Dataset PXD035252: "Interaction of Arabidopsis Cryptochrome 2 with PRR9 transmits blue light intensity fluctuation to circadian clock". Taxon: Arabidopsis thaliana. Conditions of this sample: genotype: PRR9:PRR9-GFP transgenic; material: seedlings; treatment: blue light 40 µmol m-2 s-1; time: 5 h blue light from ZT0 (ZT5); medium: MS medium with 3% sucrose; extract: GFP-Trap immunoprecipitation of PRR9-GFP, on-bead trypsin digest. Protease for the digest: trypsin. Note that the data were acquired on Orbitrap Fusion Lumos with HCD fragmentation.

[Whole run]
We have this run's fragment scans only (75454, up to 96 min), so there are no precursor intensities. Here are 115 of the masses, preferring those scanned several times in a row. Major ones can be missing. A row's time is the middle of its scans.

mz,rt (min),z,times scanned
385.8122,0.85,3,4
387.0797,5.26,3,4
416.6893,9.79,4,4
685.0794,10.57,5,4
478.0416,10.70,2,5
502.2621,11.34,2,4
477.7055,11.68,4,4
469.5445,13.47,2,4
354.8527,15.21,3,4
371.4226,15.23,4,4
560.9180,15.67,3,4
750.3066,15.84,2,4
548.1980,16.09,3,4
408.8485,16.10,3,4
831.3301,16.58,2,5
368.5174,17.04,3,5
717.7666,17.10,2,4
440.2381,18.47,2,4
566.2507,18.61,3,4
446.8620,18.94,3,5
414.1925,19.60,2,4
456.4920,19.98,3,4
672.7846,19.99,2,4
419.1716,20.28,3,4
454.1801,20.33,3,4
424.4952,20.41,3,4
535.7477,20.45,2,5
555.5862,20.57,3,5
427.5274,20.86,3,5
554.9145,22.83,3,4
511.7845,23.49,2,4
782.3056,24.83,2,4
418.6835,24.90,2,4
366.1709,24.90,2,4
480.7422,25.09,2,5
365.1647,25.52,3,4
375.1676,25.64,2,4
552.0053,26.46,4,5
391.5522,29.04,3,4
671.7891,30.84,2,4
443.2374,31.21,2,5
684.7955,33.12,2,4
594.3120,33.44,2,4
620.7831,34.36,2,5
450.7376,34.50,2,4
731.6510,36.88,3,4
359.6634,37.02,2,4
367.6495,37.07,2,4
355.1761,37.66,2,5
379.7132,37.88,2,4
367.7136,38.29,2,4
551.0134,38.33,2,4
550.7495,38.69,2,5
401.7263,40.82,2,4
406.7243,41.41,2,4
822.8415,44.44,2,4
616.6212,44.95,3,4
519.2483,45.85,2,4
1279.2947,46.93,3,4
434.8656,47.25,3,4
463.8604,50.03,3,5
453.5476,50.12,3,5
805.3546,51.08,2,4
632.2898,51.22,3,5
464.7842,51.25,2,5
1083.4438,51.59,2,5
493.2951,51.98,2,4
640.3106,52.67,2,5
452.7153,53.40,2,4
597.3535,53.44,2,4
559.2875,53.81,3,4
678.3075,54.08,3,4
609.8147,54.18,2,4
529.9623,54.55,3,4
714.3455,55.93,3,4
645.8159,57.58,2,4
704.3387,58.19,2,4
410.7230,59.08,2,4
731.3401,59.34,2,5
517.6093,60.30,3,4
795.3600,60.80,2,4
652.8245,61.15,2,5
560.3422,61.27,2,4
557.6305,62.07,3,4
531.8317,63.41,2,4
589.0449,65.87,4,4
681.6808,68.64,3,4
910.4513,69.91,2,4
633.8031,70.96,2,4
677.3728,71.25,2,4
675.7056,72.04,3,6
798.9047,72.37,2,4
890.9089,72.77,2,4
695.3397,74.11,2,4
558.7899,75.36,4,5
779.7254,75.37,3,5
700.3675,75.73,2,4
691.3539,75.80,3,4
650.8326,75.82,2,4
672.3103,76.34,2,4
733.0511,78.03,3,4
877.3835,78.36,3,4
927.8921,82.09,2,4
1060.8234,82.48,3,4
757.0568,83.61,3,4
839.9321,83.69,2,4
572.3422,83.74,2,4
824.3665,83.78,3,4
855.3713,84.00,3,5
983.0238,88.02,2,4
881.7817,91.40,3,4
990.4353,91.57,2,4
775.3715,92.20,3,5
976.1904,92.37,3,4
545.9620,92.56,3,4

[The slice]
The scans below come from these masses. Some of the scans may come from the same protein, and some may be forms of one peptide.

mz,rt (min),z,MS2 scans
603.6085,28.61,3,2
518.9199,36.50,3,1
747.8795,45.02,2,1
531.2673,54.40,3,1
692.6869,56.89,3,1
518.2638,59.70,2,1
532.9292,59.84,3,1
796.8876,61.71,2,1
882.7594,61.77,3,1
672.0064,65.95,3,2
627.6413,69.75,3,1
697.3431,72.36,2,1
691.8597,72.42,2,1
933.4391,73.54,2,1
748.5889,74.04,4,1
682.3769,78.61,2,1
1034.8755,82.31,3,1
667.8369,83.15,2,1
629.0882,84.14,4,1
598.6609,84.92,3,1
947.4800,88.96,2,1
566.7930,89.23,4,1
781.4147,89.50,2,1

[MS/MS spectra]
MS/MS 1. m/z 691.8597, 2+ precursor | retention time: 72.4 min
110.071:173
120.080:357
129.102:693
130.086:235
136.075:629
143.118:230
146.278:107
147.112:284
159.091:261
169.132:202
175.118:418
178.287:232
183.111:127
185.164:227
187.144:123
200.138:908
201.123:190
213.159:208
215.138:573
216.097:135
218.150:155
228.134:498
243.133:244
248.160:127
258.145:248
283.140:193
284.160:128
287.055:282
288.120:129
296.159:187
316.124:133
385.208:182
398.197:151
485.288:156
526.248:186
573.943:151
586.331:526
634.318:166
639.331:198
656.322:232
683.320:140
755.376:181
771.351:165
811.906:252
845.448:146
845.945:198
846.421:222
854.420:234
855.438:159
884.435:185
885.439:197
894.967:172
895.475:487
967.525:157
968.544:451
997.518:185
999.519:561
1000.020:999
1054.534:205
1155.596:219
Identified fragments: a2 (200.138) | y1-H2O (129.102) | Y immonium (136.075) | b2 (228.134) | y1 (147.112) | y1-NH3 (130.086) | y7 (854.420) | y9 (1054.534) | y5 (639.331) | y4 (526.248) | b4-H2O (398.197)
Peptide call: NLTSISQIYESK
P(correct): 0.99
Probable co-eluting peptide: EIAALIDTGSYTK [z=2] - b2 (243.133) | y2 (248.160) | b4 (385.208) | y6 (656.322) | y7 (771.351) | y8 (884.435) | y9 (997.518)

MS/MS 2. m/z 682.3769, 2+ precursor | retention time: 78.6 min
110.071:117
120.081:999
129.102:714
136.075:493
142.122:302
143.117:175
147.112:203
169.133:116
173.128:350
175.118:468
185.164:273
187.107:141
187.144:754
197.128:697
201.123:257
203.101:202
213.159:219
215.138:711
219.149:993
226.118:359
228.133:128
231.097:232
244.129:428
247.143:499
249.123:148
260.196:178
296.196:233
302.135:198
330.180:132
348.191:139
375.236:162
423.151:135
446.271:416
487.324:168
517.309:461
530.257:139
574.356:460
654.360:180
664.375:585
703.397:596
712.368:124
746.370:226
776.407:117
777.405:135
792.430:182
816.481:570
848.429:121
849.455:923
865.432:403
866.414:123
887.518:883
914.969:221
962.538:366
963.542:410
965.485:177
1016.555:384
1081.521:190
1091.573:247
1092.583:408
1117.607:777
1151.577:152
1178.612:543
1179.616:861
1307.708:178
Identified fragments: F immonium (120.081) | a2 (219.149) | y9 (887.518) | y11 (1117.607) | y1-H2O (129.102) | y7 (703.397) | y8 (816.481) | b2 (247.143) | y6 (574.356) | y10 (1016.555) | y1 (147.112) | int TEA (302.135) | y2 (260.196) | y5 (487.324) | b3 (348.191) | b5-H2O (530.257) | b3-H2O (330.180) | int GGI (228.133)
Peptide call: VFTEALESGGIIK
P(correct): 0.99
Probable co-eluting peptide: ITVSGYDKSEIGQFAATVR [z=3] - y1 (175.118) | b2 (215.138) | y3 (375.236) | y4 (446.271) | y5 (517.309) | y6 (664.375) | y7 (792.430) | y8 (849.455) | y9 (962.538) | y11 (1178.612)

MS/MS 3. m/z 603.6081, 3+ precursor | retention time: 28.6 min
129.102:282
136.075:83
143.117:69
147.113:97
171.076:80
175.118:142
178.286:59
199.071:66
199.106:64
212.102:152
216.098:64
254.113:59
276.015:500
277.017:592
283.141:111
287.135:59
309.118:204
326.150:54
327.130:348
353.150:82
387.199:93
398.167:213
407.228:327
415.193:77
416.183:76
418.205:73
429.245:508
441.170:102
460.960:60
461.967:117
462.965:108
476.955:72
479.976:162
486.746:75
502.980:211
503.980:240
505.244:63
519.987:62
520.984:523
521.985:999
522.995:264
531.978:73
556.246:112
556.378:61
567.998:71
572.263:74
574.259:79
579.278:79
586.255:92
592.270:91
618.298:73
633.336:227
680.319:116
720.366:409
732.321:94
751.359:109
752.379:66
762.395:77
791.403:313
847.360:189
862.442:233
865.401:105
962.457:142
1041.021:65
Identified fragments: y3 (407.228) | y1-H2O (129.102) | b7 (847.360) | y9 (962.457) | y6 (680.319) | b10-H2O^2 (556.246) | y7 (751.359) | y8 (865.401) | y1 (147.113) | b6 (732.321) | Y immonium (136.075) | y5 (579.278) | b5 (618.298)
Peptide call: KYDPNNDPNATGDPYK
P(correct): 0.90
Probable co-eluting peptide: ESQAASGFPNAK [z=2] - y4 (429.245) | y6 (633.336) | y7 (720.366) | y8 (791.403) | y9 (862.442)

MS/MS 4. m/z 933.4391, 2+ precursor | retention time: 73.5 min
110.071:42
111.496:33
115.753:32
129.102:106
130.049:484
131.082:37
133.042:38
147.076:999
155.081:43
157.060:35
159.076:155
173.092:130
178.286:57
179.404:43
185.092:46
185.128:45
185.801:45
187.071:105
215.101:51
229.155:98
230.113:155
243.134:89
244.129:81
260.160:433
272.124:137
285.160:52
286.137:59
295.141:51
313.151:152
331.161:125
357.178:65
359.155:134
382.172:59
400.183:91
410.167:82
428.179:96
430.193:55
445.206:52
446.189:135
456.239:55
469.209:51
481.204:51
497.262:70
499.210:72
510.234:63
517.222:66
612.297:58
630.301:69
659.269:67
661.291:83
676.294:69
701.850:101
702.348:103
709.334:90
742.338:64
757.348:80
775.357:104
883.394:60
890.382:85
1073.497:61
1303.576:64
Identified fragments: y1 (147.076) | y1-NH3 (130.049) | y2 (260.160) | b3 (230.113) | b2 (159.076) | b4-H2O (313.151) | int GVD (272.124) | int GVDS (359.155) | int AT (173.092) | b4 (331.161) | int DA (187.071) | b9 (775.357) | b5-H2O (400.183) | y2-NH3 (243.134) | b10 (890.382) | int AAT (244.129) | b9-H2O (757.348) | b8 (676.294) | b8-NH3 (659.269) | b15-H2O (1303.576) | int VDA (286.137) | int VD (215.101) | int AL (185.128) | int AT-H2O (155.081) | a2 (131.082)
Peptide call: SAATSSNGVDSLSSGVDALQ
P(correct): 0.90

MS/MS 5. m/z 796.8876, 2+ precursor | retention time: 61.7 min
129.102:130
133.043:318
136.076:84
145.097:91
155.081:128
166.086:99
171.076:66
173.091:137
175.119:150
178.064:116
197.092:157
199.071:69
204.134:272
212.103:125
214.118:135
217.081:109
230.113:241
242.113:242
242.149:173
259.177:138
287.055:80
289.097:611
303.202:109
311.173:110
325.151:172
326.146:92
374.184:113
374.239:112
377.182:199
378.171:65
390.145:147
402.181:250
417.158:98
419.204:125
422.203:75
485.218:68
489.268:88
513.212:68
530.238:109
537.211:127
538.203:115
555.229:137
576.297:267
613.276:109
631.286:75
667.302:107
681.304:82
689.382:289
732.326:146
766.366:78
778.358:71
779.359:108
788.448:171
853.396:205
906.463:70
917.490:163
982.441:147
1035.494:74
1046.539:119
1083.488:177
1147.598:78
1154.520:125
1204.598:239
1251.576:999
Identified fragments: y7 (689.382) | y2 (204.134) | y6 (576.297) | b3-H2O (242.113) | y12 (1204.598) | y8 (788.448) | y9 (917.490) | b2 (173.091) | y1-H2O (129.102) | b2-H2O (155.081) | y10 (1046.539) | y4 (374.239) | y3 (303.202) | int EGTE (417.158) | a2 (145.097) | y5 (489.268)
Peptide call: ATSEGTEEVISDAVGK
P(correct): 0.99

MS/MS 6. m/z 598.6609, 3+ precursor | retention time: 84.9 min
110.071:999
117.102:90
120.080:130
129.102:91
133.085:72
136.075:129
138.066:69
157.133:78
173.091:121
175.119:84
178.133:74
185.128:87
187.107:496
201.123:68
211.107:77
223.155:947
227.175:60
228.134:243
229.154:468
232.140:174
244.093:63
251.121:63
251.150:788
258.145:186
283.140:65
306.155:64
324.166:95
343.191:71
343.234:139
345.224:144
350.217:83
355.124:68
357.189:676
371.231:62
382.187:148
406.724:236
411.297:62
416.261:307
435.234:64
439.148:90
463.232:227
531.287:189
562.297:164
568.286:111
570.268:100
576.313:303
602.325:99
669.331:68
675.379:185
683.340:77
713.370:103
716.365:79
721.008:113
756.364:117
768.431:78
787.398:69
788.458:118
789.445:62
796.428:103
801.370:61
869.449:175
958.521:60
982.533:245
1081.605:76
Identified fragments: H immonium (110.071) | a2 (223.155) | b2 (251.150) | b6^2 (357.189) | y2 (187.107) | b5 (576.313) | y9 (982.533) | b7^2 (406.724) | b4 (463.232) | int PDLHVL (675.379) | y8 (869.449) | int PDLHV (562.297) | int PFH (382.187) | F immonium (120.080) | y7 (756.364) | y5 (568.286) | b6 (713.370) | y3 (324.166) | int LHV (350.217) | y10 (1081.605) | y6 (669.331) | int IS (201.123) | y3-H2O (306.155) | y8^2 (435.234) | int LI (227.175)
Peptide call: HIPDLHVLISTPFHPA
P(correct): 0.99

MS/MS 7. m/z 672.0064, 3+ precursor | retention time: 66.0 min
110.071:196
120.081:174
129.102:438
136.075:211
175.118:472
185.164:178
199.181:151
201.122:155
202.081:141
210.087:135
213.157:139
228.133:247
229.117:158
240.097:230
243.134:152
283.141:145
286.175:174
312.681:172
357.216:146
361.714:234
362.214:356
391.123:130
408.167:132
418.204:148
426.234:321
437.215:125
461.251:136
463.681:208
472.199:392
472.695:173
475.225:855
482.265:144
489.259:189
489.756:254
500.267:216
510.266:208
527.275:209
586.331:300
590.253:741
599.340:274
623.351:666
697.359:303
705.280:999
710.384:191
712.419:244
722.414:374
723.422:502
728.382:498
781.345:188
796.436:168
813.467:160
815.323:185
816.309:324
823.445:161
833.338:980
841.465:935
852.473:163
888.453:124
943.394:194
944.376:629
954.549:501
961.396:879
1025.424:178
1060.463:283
Identified fragments: y7 (705.280) | y8 (833.338) | b7 (841.465) | y9 (961.396) | y5 (475.225) | y6 (590.253) | y9-NH3 (944.376) | b8 (954.549) | b6 (728.382) | y1 (175.118) | y9-H2O^2 (472.199) | y8-NH3 (816.309) | y10 (1060.463) | b5 (599.340) | int VQ (228.133) | b4 (500.267) | y9-H2O (943.394) | y8-H2O (815.323) | int LV-CO (185.164) | a7 (813.467) | int EV (229.117) | int EV-CO (201.122) | b2 (243.134) | y4 (418.204) | int KEV (357.216) | b4-H2O (482.265) | int LV (213.157) | y8-H2O^2 (408.167)
Peptide call: LEKEVEILVQQDDGGGER
P(correct): 0.99

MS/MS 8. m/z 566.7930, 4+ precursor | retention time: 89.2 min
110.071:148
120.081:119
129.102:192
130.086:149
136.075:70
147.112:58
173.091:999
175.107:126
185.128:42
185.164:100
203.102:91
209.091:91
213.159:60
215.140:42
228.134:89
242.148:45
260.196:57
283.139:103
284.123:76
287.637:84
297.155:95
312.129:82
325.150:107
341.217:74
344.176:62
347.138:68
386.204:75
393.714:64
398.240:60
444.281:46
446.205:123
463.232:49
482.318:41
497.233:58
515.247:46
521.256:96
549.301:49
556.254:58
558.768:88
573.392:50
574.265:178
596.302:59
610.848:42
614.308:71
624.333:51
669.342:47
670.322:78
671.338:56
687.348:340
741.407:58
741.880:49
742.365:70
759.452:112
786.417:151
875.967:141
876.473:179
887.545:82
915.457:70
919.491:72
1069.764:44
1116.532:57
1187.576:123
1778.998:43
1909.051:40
Identified fragments: y1-H2O (129.102) | y15^2 M+1 (876.473) | y1-NH3 (130.086) | H immonium (110.071) | y15^2 (875.967) | a2 (175.107) | y7 (759.452) | b2 (203.102) | y8 (887.545) | Y immonium (136.075) | y1 (147.112) | y2 (260.196) | y5 (573.392) | y8^2 (444.281)
Peptide call: TTSSHPTYEEMIKDAIVTLK
P(correct): 0.90

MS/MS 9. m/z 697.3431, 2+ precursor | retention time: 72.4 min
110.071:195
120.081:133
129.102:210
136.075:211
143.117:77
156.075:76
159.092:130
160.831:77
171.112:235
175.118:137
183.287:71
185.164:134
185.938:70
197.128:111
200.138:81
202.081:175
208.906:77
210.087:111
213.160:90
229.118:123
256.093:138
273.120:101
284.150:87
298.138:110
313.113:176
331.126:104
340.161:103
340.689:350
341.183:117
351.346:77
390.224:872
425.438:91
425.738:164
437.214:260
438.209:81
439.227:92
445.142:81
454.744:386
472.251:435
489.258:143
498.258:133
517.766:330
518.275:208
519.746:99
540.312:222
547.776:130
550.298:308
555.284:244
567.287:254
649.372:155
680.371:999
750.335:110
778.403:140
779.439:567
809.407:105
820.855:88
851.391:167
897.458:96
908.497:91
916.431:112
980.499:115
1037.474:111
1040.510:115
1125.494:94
Identified fragments: y4 (472.251) | b2 (171.112) | Y immonium (136.075) | y7 (851.391) | y1 (175.118) | W immonium (159.092) | y8 (1037.474) | y6 (750.335) | a2 (143.117)
Peptide call: AVVSWTYDPAER
P(correct): 0.90

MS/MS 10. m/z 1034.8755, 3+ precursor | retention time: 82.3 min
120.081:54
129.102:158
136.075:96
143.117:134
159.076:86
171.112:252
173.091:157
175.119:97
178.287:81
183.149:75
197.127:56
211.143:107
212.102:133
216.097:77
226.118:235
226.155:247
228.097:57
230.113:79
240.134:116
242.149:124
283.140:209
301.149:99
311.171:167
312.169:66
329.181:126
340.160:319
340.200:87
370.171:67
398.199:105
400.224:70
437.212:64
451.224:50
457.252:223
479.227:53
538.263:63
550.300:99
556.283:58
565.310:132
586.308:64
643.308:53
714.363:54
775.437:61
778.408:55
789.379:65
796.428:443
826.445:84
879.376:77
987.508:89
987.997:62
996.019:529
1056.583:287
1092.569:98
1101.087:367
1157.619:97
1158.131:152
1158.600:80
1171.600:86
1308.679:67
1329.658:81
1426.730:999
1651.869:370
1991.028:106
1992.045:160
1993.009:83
Identified fragments: y14 (1426.730) | y19^2 (996.019) | y8 (796.428) | y16 (1651.869) | y21^2 (1101.087) | int PQN (340.160) | y10 (1056.583) | b2 (171.112) | int PK (226.155) | int PQ (226.118) | y5 (457.252) | int GGPA (283.140) | b4-H2O (311.171) | y19 M+1 (1992.045) | y22^2 M+1 (1158.131) | a2 (143.117) | int NP (212.102) | int PQNPK (565.310) | b4 (329.181) | b3 (242.149) | int LP (211.143) | y19 (1991.028) | int PLPQN (550.300) | int AASA (301.149) | y21-NH3^2 (1092.569) | y1 (175.119) | y22^2 (1157.619) | y19-NH3^2 (987.508) | int AS (159.076) | y11 (1171.600) | y16^2 (826.445) | int AAS (230.113) | int SQ (216.097) | int LP-CO (183.149) | b5 (400.224) | y25^2 (1308.679) | b9 (789.379) | int PQNP (437.212) | y11^2 (586.308) | y8-H2O (778.408) | F immonium (120.081) | b8-H2O (643.308)
Peptide call: VAASASSSQLPLPQNPKPSADFLPLEGGPAR
P(correct): 0.99

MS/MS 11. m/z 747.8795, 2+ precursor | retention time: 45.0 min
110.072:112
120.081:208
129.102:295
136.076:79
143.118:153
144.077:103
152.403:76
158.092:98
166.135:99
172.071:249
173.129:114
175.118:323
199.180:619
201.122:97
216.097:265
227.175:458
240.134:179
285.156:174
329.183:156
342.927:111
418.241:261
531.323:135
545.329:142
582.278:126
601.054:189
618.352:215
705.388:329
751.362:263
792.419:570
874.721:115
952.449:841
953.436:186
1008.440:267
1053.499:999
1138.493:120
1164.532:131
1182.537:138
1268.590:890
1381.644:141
Identified fragments: y10 (1053.499) | y12 (1268.590) | y9 (952.449) | a2 (199.180) | y8 (792.419) | b2 (227.175) | y7 (705.388) | y1 (175.118) | int SQ (216.097) | y4 (418.241) | y6 (618.352) | int LSQ (329.183) | y5 (531.323) | y11-NH3 (1164.532) | y11-H2O^2 (582.278) | int LS-CO (173.129) | y1-NH3 (158.092) | int LS (201.122)
Peptide call: ILSQTC[Carbamidomethyl]SSSIGSVR
P(correct): 0.99

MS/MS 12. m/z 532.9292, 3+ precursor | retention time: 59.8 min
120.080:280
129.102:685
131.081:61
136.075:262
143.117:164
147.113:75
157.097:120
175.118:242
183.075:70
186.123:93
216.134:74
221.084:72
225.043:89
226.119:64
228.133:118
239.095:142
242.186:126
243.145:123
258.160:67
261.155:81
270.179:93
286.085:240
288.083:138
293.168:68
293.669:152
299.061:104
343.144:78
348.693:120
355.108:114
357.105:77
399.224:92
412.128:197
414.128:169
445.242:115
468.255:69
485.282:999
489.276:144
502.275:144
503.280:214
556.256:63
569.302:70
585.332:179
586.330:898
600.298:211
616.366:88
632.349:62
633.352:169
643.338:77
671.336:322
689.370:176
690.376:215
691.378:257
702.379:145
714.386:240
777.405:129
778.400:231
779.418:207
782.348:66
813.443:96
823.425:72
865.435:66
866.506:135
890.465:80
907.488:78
Identified fragments: none
Peptide call: no peptide assigned

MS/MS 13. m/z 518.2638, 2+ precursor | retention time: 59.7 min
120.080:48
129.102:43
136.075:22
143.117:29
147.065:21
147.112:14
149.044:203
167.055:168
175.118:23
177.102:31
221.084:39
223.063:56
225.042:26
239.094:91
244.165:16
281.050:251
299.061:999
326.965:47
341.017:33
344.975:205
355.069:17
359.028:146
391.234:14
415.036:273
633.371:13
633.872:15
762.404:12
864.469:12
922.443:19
Identified fragments: y1-H2O (129.102) | y7 (922.443) | y1 (147.112) | y3 (391.234) | y5 (633.371) | y6 (762.404)
Peptide call: IC[Carbamidomethyl]EEILMK
P(correct): 0.90

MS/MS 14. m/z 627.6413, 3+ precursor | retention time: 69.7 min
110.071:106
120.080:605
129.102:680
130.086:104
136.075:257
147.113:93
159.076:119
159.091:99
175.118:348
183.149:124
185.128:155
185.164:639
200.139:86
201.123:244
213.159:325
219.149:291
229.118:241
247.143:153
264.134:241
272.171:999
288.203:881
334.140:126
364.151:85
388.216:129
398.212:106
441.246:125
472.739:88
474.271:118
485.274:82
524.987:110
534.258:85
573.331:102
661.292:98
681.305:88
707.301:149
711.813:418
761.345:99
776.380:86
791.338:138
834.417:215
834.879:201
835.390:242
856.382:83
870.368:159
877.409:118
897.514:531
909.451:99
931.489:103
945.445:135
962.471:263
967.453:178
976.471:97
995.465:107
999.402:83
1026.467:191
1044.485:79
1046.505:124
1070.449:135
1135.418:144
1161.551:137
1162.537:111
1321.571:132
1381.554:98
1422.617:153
Identified fragments: y2 (288.203) | a2 (185.164) | F immonium (120.080) | y12^2 (711.813) | y1 (175.118) | b2 (213.159) | b7 (835.390) | y14^2 (834.879) | y12 (1422.617) | y10 (1161.551) | y11 (1321.571) | y9 (1046.505) | y4 (474.271) | y8 (931.489) | y5 (573.331) | y13^2 (761.345) | y11^2 (661.292)
Peptide call: IVFVTC[Carbamidomethyl]DDDDKVADIR
P(correct): 0.99

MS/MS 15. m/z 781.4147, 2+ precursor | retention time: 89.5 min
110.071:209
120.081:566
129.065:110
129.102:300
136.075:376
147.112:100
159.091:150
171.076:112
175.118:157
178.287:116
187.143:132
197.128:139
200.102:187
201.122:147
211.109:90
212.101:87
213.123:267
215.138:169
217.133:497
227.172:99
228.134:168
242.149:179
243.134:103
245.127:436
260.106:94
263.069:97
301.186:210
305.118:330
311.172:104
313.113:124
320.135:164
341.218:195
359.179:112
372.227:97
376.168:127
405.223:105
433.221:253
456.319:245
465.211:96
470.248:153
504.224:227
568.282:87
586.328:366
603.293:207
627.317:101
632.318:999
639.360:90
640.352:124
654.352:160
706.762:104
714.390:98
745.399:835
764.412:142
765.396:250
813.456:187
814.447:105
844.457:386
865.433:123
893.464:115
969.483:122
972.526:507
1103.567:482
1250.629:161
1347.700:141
Identified fragments: y5 (632.318) | y6 (745.399) | F immonium (120.081) | y8 (972.526) | y9 (1103.567) | int PFMQ (504.224) | int PFMQV (603.293) | int QVL (341.218) | b2 (215.138) | y10 (1250.629) | y1 (175.118) | b2-H2O (197.128) | a2 (187.143) | int PFM (376.168)
Peptide call: LTPFMQVLPIC[Carbamidomethyl]SR
P(correct): 0.99

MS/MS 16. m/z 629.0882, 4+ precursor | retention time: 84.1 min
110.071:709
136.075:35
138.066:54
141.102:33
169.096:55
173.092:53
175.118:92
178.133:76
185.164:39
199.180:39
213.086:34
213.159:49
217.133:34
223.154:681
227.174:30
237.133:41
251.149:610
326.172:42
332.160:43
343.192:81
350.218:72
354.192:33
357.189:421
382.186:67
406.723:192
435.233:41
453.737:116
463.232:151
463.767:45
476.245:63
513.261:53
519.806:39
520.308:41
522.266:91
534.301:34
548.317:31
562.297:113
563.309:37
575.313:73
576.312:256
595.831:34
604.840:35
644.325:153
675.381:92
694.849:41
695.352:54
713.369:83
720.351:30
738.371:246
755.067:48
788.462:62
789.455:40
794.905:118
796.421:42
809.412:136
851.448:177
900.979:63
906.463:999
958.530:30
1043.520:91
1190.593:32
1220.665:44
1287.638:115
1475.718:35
Against scan 6, the neutral mass is about 719.36 Da heavier. Recurring here: scan 6's b2, b4, b5, b6, b6^2 and b7^2. Moved by the same mass, divided by the ion's charge: that scan's y2 to 906.463 (y8 here), y3 to 1043.520 (y9 here), y5 to 1287.638 (y11 here), y7 to 1475.718 (y13 here), y8^2 to 794.905 (y14^2 here).
Identified fragments: y8 (906.463) | H immonium (110.071) | a2 (223.154) | b2 (251.149) | b6^2 (357.189) | b5 (576.312) | y6 (738.371) | b7^2 (406.723) | y15^2 (851.448) | y11^2 (644.325) | b4 (463.232) | y7 (809.412) | y14^2 (794.905) | y8^2 (453.737) | y11 (1287.638) | int PDLHV (562.297) | y1 (175.118) | int PDLHVL (675.381) | y9 (1043.520) | y9^2 (522.266) | b6 (713.369) | y5 (575.313) | int LHV (350.218) | int PFH (382.186) | y4 (476.245) | y16^2 (900.979) | int PA (169.096) | y12^2 M+1 (695.352) | int TA (173.092) | y9-H2O^2 (513.261) | int VL (213.159) | y20^3 (755.067) | int PAY (332.160) | int IPD (326.172) | b9^2 M+1 (520.308) | y12^2 (694.849) | a4 (435.233) | int HV (237.133) | int VL-CO (185.164) | int LI-CO (199.180) | b9^2 (519.806) | b11-H2O^2 (604.840) | y13 (1475.718) | Y immonium (136.075) | int PD (213.086) | int PA-CO (141.102) | y10 (1190.593) | a5 (548.317) | int LI (227.174)
Peptide call: HIPDLHVLISTPFHPAYVTAER
P(correct): 0.99

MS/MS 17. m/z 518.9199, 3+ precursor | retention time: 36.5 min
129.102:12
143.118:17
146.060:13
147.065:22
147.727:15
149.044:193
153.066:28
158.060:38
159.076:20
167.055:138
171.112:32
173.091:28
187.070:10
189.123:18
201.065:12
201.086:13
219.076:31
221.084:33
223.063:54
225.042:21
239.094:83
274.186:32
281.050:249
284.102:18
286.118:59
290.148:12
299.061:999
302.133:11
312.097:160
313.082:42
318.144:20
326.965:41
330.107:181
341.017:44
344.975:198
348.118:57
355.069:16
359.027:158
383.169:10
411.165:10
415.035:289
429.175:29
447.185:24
Identified fragments: y2 (274.186) | a2 (159.076) | y5-H2O^2 (290.148) | b2 (187.070)
Peptide call: DAGQTIEDKAHDVR
P(correct): 0.60
Also possible: something unlisted, probability 0.40

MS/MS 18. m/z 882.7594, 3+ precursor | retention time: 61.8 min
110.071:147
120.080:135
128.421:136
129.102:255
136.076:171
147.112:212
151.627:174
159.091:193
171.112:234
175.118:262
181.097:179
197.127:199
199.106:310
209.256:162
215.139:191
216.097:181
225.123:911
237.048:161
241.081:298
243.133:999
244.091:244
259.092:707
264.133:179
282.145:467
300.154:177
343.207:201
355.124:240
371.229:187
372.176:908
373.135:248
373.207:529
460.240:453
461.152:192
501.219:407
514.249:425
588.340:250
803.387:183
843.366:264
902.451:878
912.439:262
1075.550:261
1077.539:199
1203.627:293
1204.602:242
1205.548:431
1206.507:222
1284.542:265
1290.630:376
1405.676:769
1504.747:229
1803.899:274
Identified fragments: b2 (243.133) | b2-H2O (225.123) | b3 (372.176) | y18^2 (902.451) | y14 (1405.676) | int EE (259.092) | y3 (373.207) | int PTT-H2O (282.145) | y4 (460.240) | int PTTVD (514.249) | b4 (501.219) | y13 (1290.630) | int PT (199.106) | int EE-H2O (241.081) | y12 (1203.627) | y18 (1803.899) | b7 (843.366) | y10 (1075.550) | y1-H2O (129.102) | y5 (588.340) | int EEN (373.135) | int EN (244.091) | int EEN-H2O (355.124) | int PT-CO (171.112) | y15 (1504.747) | y1 (147.112) | int VP (197.127) | a2 (215.139) | y16^2 (803.387) | int SGA (216.097) | int PT-H2O (181.097) | int PTT (300.154)
Peptide call: [Acetyl]-SIEEENVPTTVDSGAADTTVKSPEK
P(correct): 0.99

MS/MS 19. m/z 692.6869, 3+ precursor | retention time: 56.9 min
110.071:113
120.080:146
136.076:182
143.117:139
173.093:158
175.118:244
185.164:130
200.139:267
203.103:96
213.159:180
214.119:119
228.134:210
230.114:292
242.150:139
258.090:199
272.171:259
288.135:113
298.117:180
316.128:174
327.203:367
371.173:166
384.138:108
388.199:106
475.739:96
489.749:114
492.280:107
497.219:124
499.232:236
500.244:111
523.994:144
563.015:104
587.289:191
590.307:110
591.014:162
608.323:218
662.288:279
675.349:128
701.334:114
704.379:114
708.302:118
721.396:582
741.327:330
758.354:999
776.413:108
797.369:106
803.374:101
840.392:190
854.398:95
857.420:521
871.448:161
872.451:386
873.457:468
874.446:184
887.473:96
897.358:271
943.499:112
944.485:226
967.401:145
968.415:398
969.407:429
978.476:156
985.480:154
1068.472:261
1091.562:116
Identified fragments: y7 (758.354) | b6 (721.396) | y8 (857.420) | y7-NH3 (741.327) | y2 (230.114) | int QLPC[Carbamidomethyl] (499.232) | b5 (608.323) | y5 (587.289) | y8-NH3 (840.392) | y7-NH3^2 (371.173) | b8 (978.476) | y9 (985.480) | b2 (242.150) | b9 (1091.562) | b8^2 (489.749) | b6-NH3 (704.379) | y6 (701.334) | H immonium (110.071) | b5-H2O (590.307)
Peptide call: IQHTQLPC[Carbamidomethyl]LQVGNSNRPN
P(correct): 0.99

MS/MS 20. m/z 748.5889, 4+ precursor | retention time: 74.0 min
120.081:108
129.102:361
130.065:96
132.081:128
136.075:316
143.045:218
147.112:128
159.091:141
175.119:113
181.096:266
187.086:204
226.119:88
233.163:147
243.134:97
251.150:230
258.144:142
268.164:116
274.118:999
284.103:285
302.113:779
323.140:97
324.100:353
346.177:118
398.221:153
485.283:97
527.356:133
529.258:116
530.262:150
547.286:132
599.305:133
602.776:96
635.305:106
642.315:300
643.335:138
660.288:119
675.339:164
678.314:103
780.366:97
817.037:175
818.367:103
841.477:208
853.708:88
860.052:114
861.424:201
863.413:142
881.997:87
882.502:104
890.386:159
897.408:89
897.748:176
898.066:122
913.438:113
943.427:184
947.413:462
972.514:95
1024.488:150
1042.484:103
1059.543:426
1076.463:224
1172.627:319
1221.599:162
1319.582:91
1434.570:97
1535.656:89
Identified fragments: a2 (274.118) | b2 (302.113) | y8 (947.413) | y1-H2O (129.102) | Y immonium (136.075) | b2-H2O (284.103) | y9 (1076.463) | y23^3 M+1 (897.748) | y7 (890.386) | y2-H2O (258.144) | W immonium (159.091) | y1 (147.112) | y11^2 (660.288) | b18-H2O^2 (1042.484) | y5 (678.314) | y10^2 (602.776) | y11 (1319.582) | y13 (1535.656) | y23^3 (897.408)
Peptide call: DWLESQGHQYIVTDDKEGPDC[Carbamidomethyl]ELEK
P(correct): 0.90
Probable co-eluting peptide: FITKDEEPEQYWQSVGER [z=3] - y1 (175.119) | y5 (547.286) | y6 (675.339) | y7 (861.424) | b7 (863.413) | y8 (1024.488)

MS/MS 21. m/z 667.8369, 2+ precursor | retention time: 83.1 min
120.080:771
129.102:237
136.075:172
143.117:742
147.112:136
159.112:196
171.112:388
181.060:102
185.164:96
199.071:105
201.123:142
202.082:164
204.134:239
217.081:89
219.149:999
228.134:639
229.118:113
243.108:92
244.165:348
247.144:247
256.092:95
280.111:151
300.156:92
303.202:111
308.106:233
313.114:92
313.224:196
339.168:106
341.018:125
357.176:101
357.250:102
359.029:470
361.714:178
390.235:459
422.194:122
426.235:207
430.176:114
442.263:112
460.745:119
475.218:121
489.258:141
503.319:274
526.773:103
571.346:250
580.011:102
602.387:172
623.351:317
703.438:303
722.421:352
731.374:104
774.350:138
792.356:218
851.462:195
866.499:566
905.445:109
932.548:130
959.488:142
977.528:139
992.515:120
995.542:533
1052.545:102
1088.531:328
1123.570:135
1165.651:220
Identified fragments: a2 (219.149) | F immonium (120.080) | y2 (244.165) | y9 (1088.531) | b2 (247.144) | y1-H2O (129.102) | y8 (959.488) | y1 (147.112) | int LNE-H2O (339.168) | y6 (731.374) | y3 (357.250) | int LNE (357.176)
Peptide call: FVEDLNEMLPK
P(correct): 0.99
Probable co-eluting peptide: GLGLEYTVISVGK [z=2] - b2 (171.112) | y2 (204.134) | b3 (228.134) | y3 (303.202) | y4 (390.235) | y5 (503.319) | y6 (602.387) | y7 (703.438) | y8 (866.499) | y9 (995.542) | y11 (1165.651)

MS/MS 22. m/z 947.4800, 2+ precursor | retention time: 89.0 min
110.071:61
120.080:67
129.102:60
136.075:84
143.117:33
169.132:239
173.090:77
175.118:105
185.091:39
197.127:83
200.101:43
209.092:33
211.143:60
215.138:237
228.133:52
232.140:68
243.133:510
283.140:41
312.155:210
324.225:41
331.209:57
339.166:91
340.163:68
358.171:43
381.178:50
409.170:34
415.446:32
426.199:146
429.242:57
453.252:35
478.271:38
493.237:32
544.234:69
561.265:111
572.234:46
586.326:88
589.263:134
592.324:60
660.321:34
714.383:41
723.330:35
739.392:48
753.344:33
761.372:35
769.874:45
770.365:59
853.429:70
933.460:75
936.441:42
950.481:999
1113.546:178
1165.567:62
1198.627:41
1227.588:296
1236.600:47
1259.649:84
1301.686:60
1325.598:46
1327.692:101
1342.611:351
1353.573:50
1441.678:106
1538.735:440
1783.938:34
Identified fragments: y8 (950.481) | b2 (243.133) | y13 (1538.735) | y11 (1342.611) | y10 (1227.588) | int PV-CO (169.132) | a2 (215.138) | int PVD (312.155) | y9 (1113.546) | int PVDN (426.199) | int PVDNY (589.263) | y12 (1441.678) | y1 (175.118) | Y immonium (136.075) | int PV (197.127) | y8-NH3 (933.460) | y7 (853.429) | y2 (232.140) | F immonium (120.080) | int IP (211.143) | y5 (592.324) | y3 (331.209) | y6 (739.392) | y11-NH3 (1325.598) | y13^2 (769.874) | y4 (478.271)
Peptide call: LEIPVDNYPNFNFVGR
P(correct): 0.99

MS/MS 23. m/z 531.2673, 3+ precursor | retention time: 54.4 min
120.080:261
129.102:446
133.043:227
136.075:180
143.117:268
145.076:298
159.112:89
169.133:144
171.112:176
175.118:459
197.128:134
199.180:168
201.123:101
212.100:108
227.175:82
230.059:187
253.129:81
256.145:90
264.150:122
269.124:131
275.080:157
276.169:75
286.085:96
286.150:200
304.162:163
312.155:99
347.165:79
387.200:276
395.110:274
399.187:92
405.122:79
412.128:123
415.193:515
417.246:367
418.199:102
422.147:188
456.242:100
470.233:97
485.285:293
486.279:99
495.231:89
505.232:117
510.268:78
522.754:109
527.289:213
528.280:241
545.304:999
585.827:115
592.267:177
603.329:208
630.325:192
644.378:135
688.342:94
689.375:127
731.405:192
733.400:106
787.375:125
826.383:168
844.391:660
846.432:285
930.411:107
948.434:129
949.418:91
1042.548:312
Identified fragments: y4 (545.304) | y1 (175.118) | y3 (417.246) | y9 (1042.548) | y7 (846.432) | F immonium (120.080) | y4-NH3 (528.280) | a1 (133.043) | y4-H2O (527.289) | y2-H2O (286.150) | y6 (731.405) | b3 (422.147) | y2 (304.162) | b2 (275.080) | int PV-CO (169.133) | y5 (644.378) | int PV (197.128) | b8 (948.434) | y4-H2O^2 (264.150) | y10^2 (585.827) | b8-H2O (930.411) | int PVD (312.155) | int PVDS (399.187) | b3-NH3 (405.122) | int FK (276.169)
Peptide call: C[Carbamidomethyl]NFKPVDSVQIER
P(correct): 0.99

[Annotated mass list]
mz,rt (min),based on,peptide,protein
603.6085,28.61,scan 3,KYDPNNDPNATGDPYK,RNU1
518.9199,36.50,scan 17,DAGQTIEDKAHDVR (uncertain),"At3g01570, if the peptide is right"
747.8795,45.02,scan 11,ILSQTC[Carbamidomethyl]SSSIGSVR,hypothetical protein (A0A7G2EPM8)
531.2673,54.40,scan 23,C[Carbamidomethyl]NFKPVDSVQIER,AT5g04600/T32M21_200 (Q9LZ65)
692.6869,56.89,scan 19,IQHTQLPC[Carbamidomethyl]LQVGNSNRPN,AGO1
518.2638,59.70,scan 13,IC[Carbamidomethyl]EEILMK,VPS39
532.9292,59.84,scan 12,not assigned,-
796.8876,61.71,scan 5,ATSEGTEEVISDAVGK,VPS39
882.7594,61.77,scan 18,[Acetyl]-SIEEENVPTTVDSGAADTTVKSPEK,At2g30620
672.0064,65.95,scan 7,LEKEVEILVQQDDGGGER,ABCF1
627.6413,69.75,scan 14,IVFVTC[Carbamidomethyl]DDDDKVADIR,GWD3
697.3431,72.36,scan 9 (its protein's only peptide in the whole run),AVVSWTYDPAER,ANN3 (rests on one peptide)
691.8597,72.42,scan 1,NLTSISQIYESK,hypothetical protein (A0A7G2EPM8)
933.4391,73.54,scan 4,SAATSSNGVDSLSSGVDALQ,ABCF1
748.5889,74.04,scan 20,DWLESQGHQYIVTDDKEGPDC[Carbamidomethyl]ELEK,FDH1
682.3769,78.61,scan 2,VFTEALESGGIIK,At4g33760
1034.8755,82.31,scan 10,VAASASSSQLPLPQNPKPSADFLPLEGGPAR,AT5g04600/T32M21_200 (Q9LZ65)
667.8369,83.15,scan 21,FVEDLNEMLPK,FDH1
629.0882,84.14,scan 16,HIPDLHVLISTPFHPAYVTAER,FDH1
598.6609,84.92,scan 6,HIPDLHVLISTPFHPA,FDH1
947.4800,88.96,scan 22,LEIPVDNYPNFNFVGR,At2g38610
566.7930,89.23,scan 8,TTSSHPTYEEMIKDAIVTLK,At2g30620
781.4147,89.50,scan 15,LTPFMQVLPIC[Carbamidomethyl]SR,At2g38610

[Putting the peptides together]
- Scans 1 and 11: 2 peptides of hypothetical protein (AT9943_LOCUS11738, A0A7G2EPM8). These scans cover residues 623-648 of its 761 residues.
- Scans 4 and 7: 2 peptides of ABC transporter F family member 1 (ABCF1, Q9FJH6). These scans cover residues 31-50 and 155-172 of its 595 residues.
- Scans 5 and 13: 2 peptides of Vacuolar sorting protein 39 (VPS39, Q8L5Y0). These scans cover residues 454-469 and 533-540 of its 1000 residues.
- Scans 6, 16, 20 and 21: 4 peptides of Formate dehydrogenase, chloroplastic/mitochondrial (FDH1, Q9S7E4). These scans cover residues 67-113 and 243-253 of its 384 residues.
- Scans 8 and 18: 2 peptides of Histone H1.2 (At2g30620, P26569). These scans cover residues 2-26 and 58-77 of its 273 residues.
- Scans 10 and 23: 2 peptides of AT5g04600/T32M21_200 (T32M21_200, Q9LZ65). These scans cover residues 16-46 and 151-163 of its 222 residues.
- Scans 15 and 22: 2 peptides of KH domain-containing protein At2g38610 (At2g38610, Q9ZVI3). These scans cover residues 43-55 and 140-155 of its 286 residues.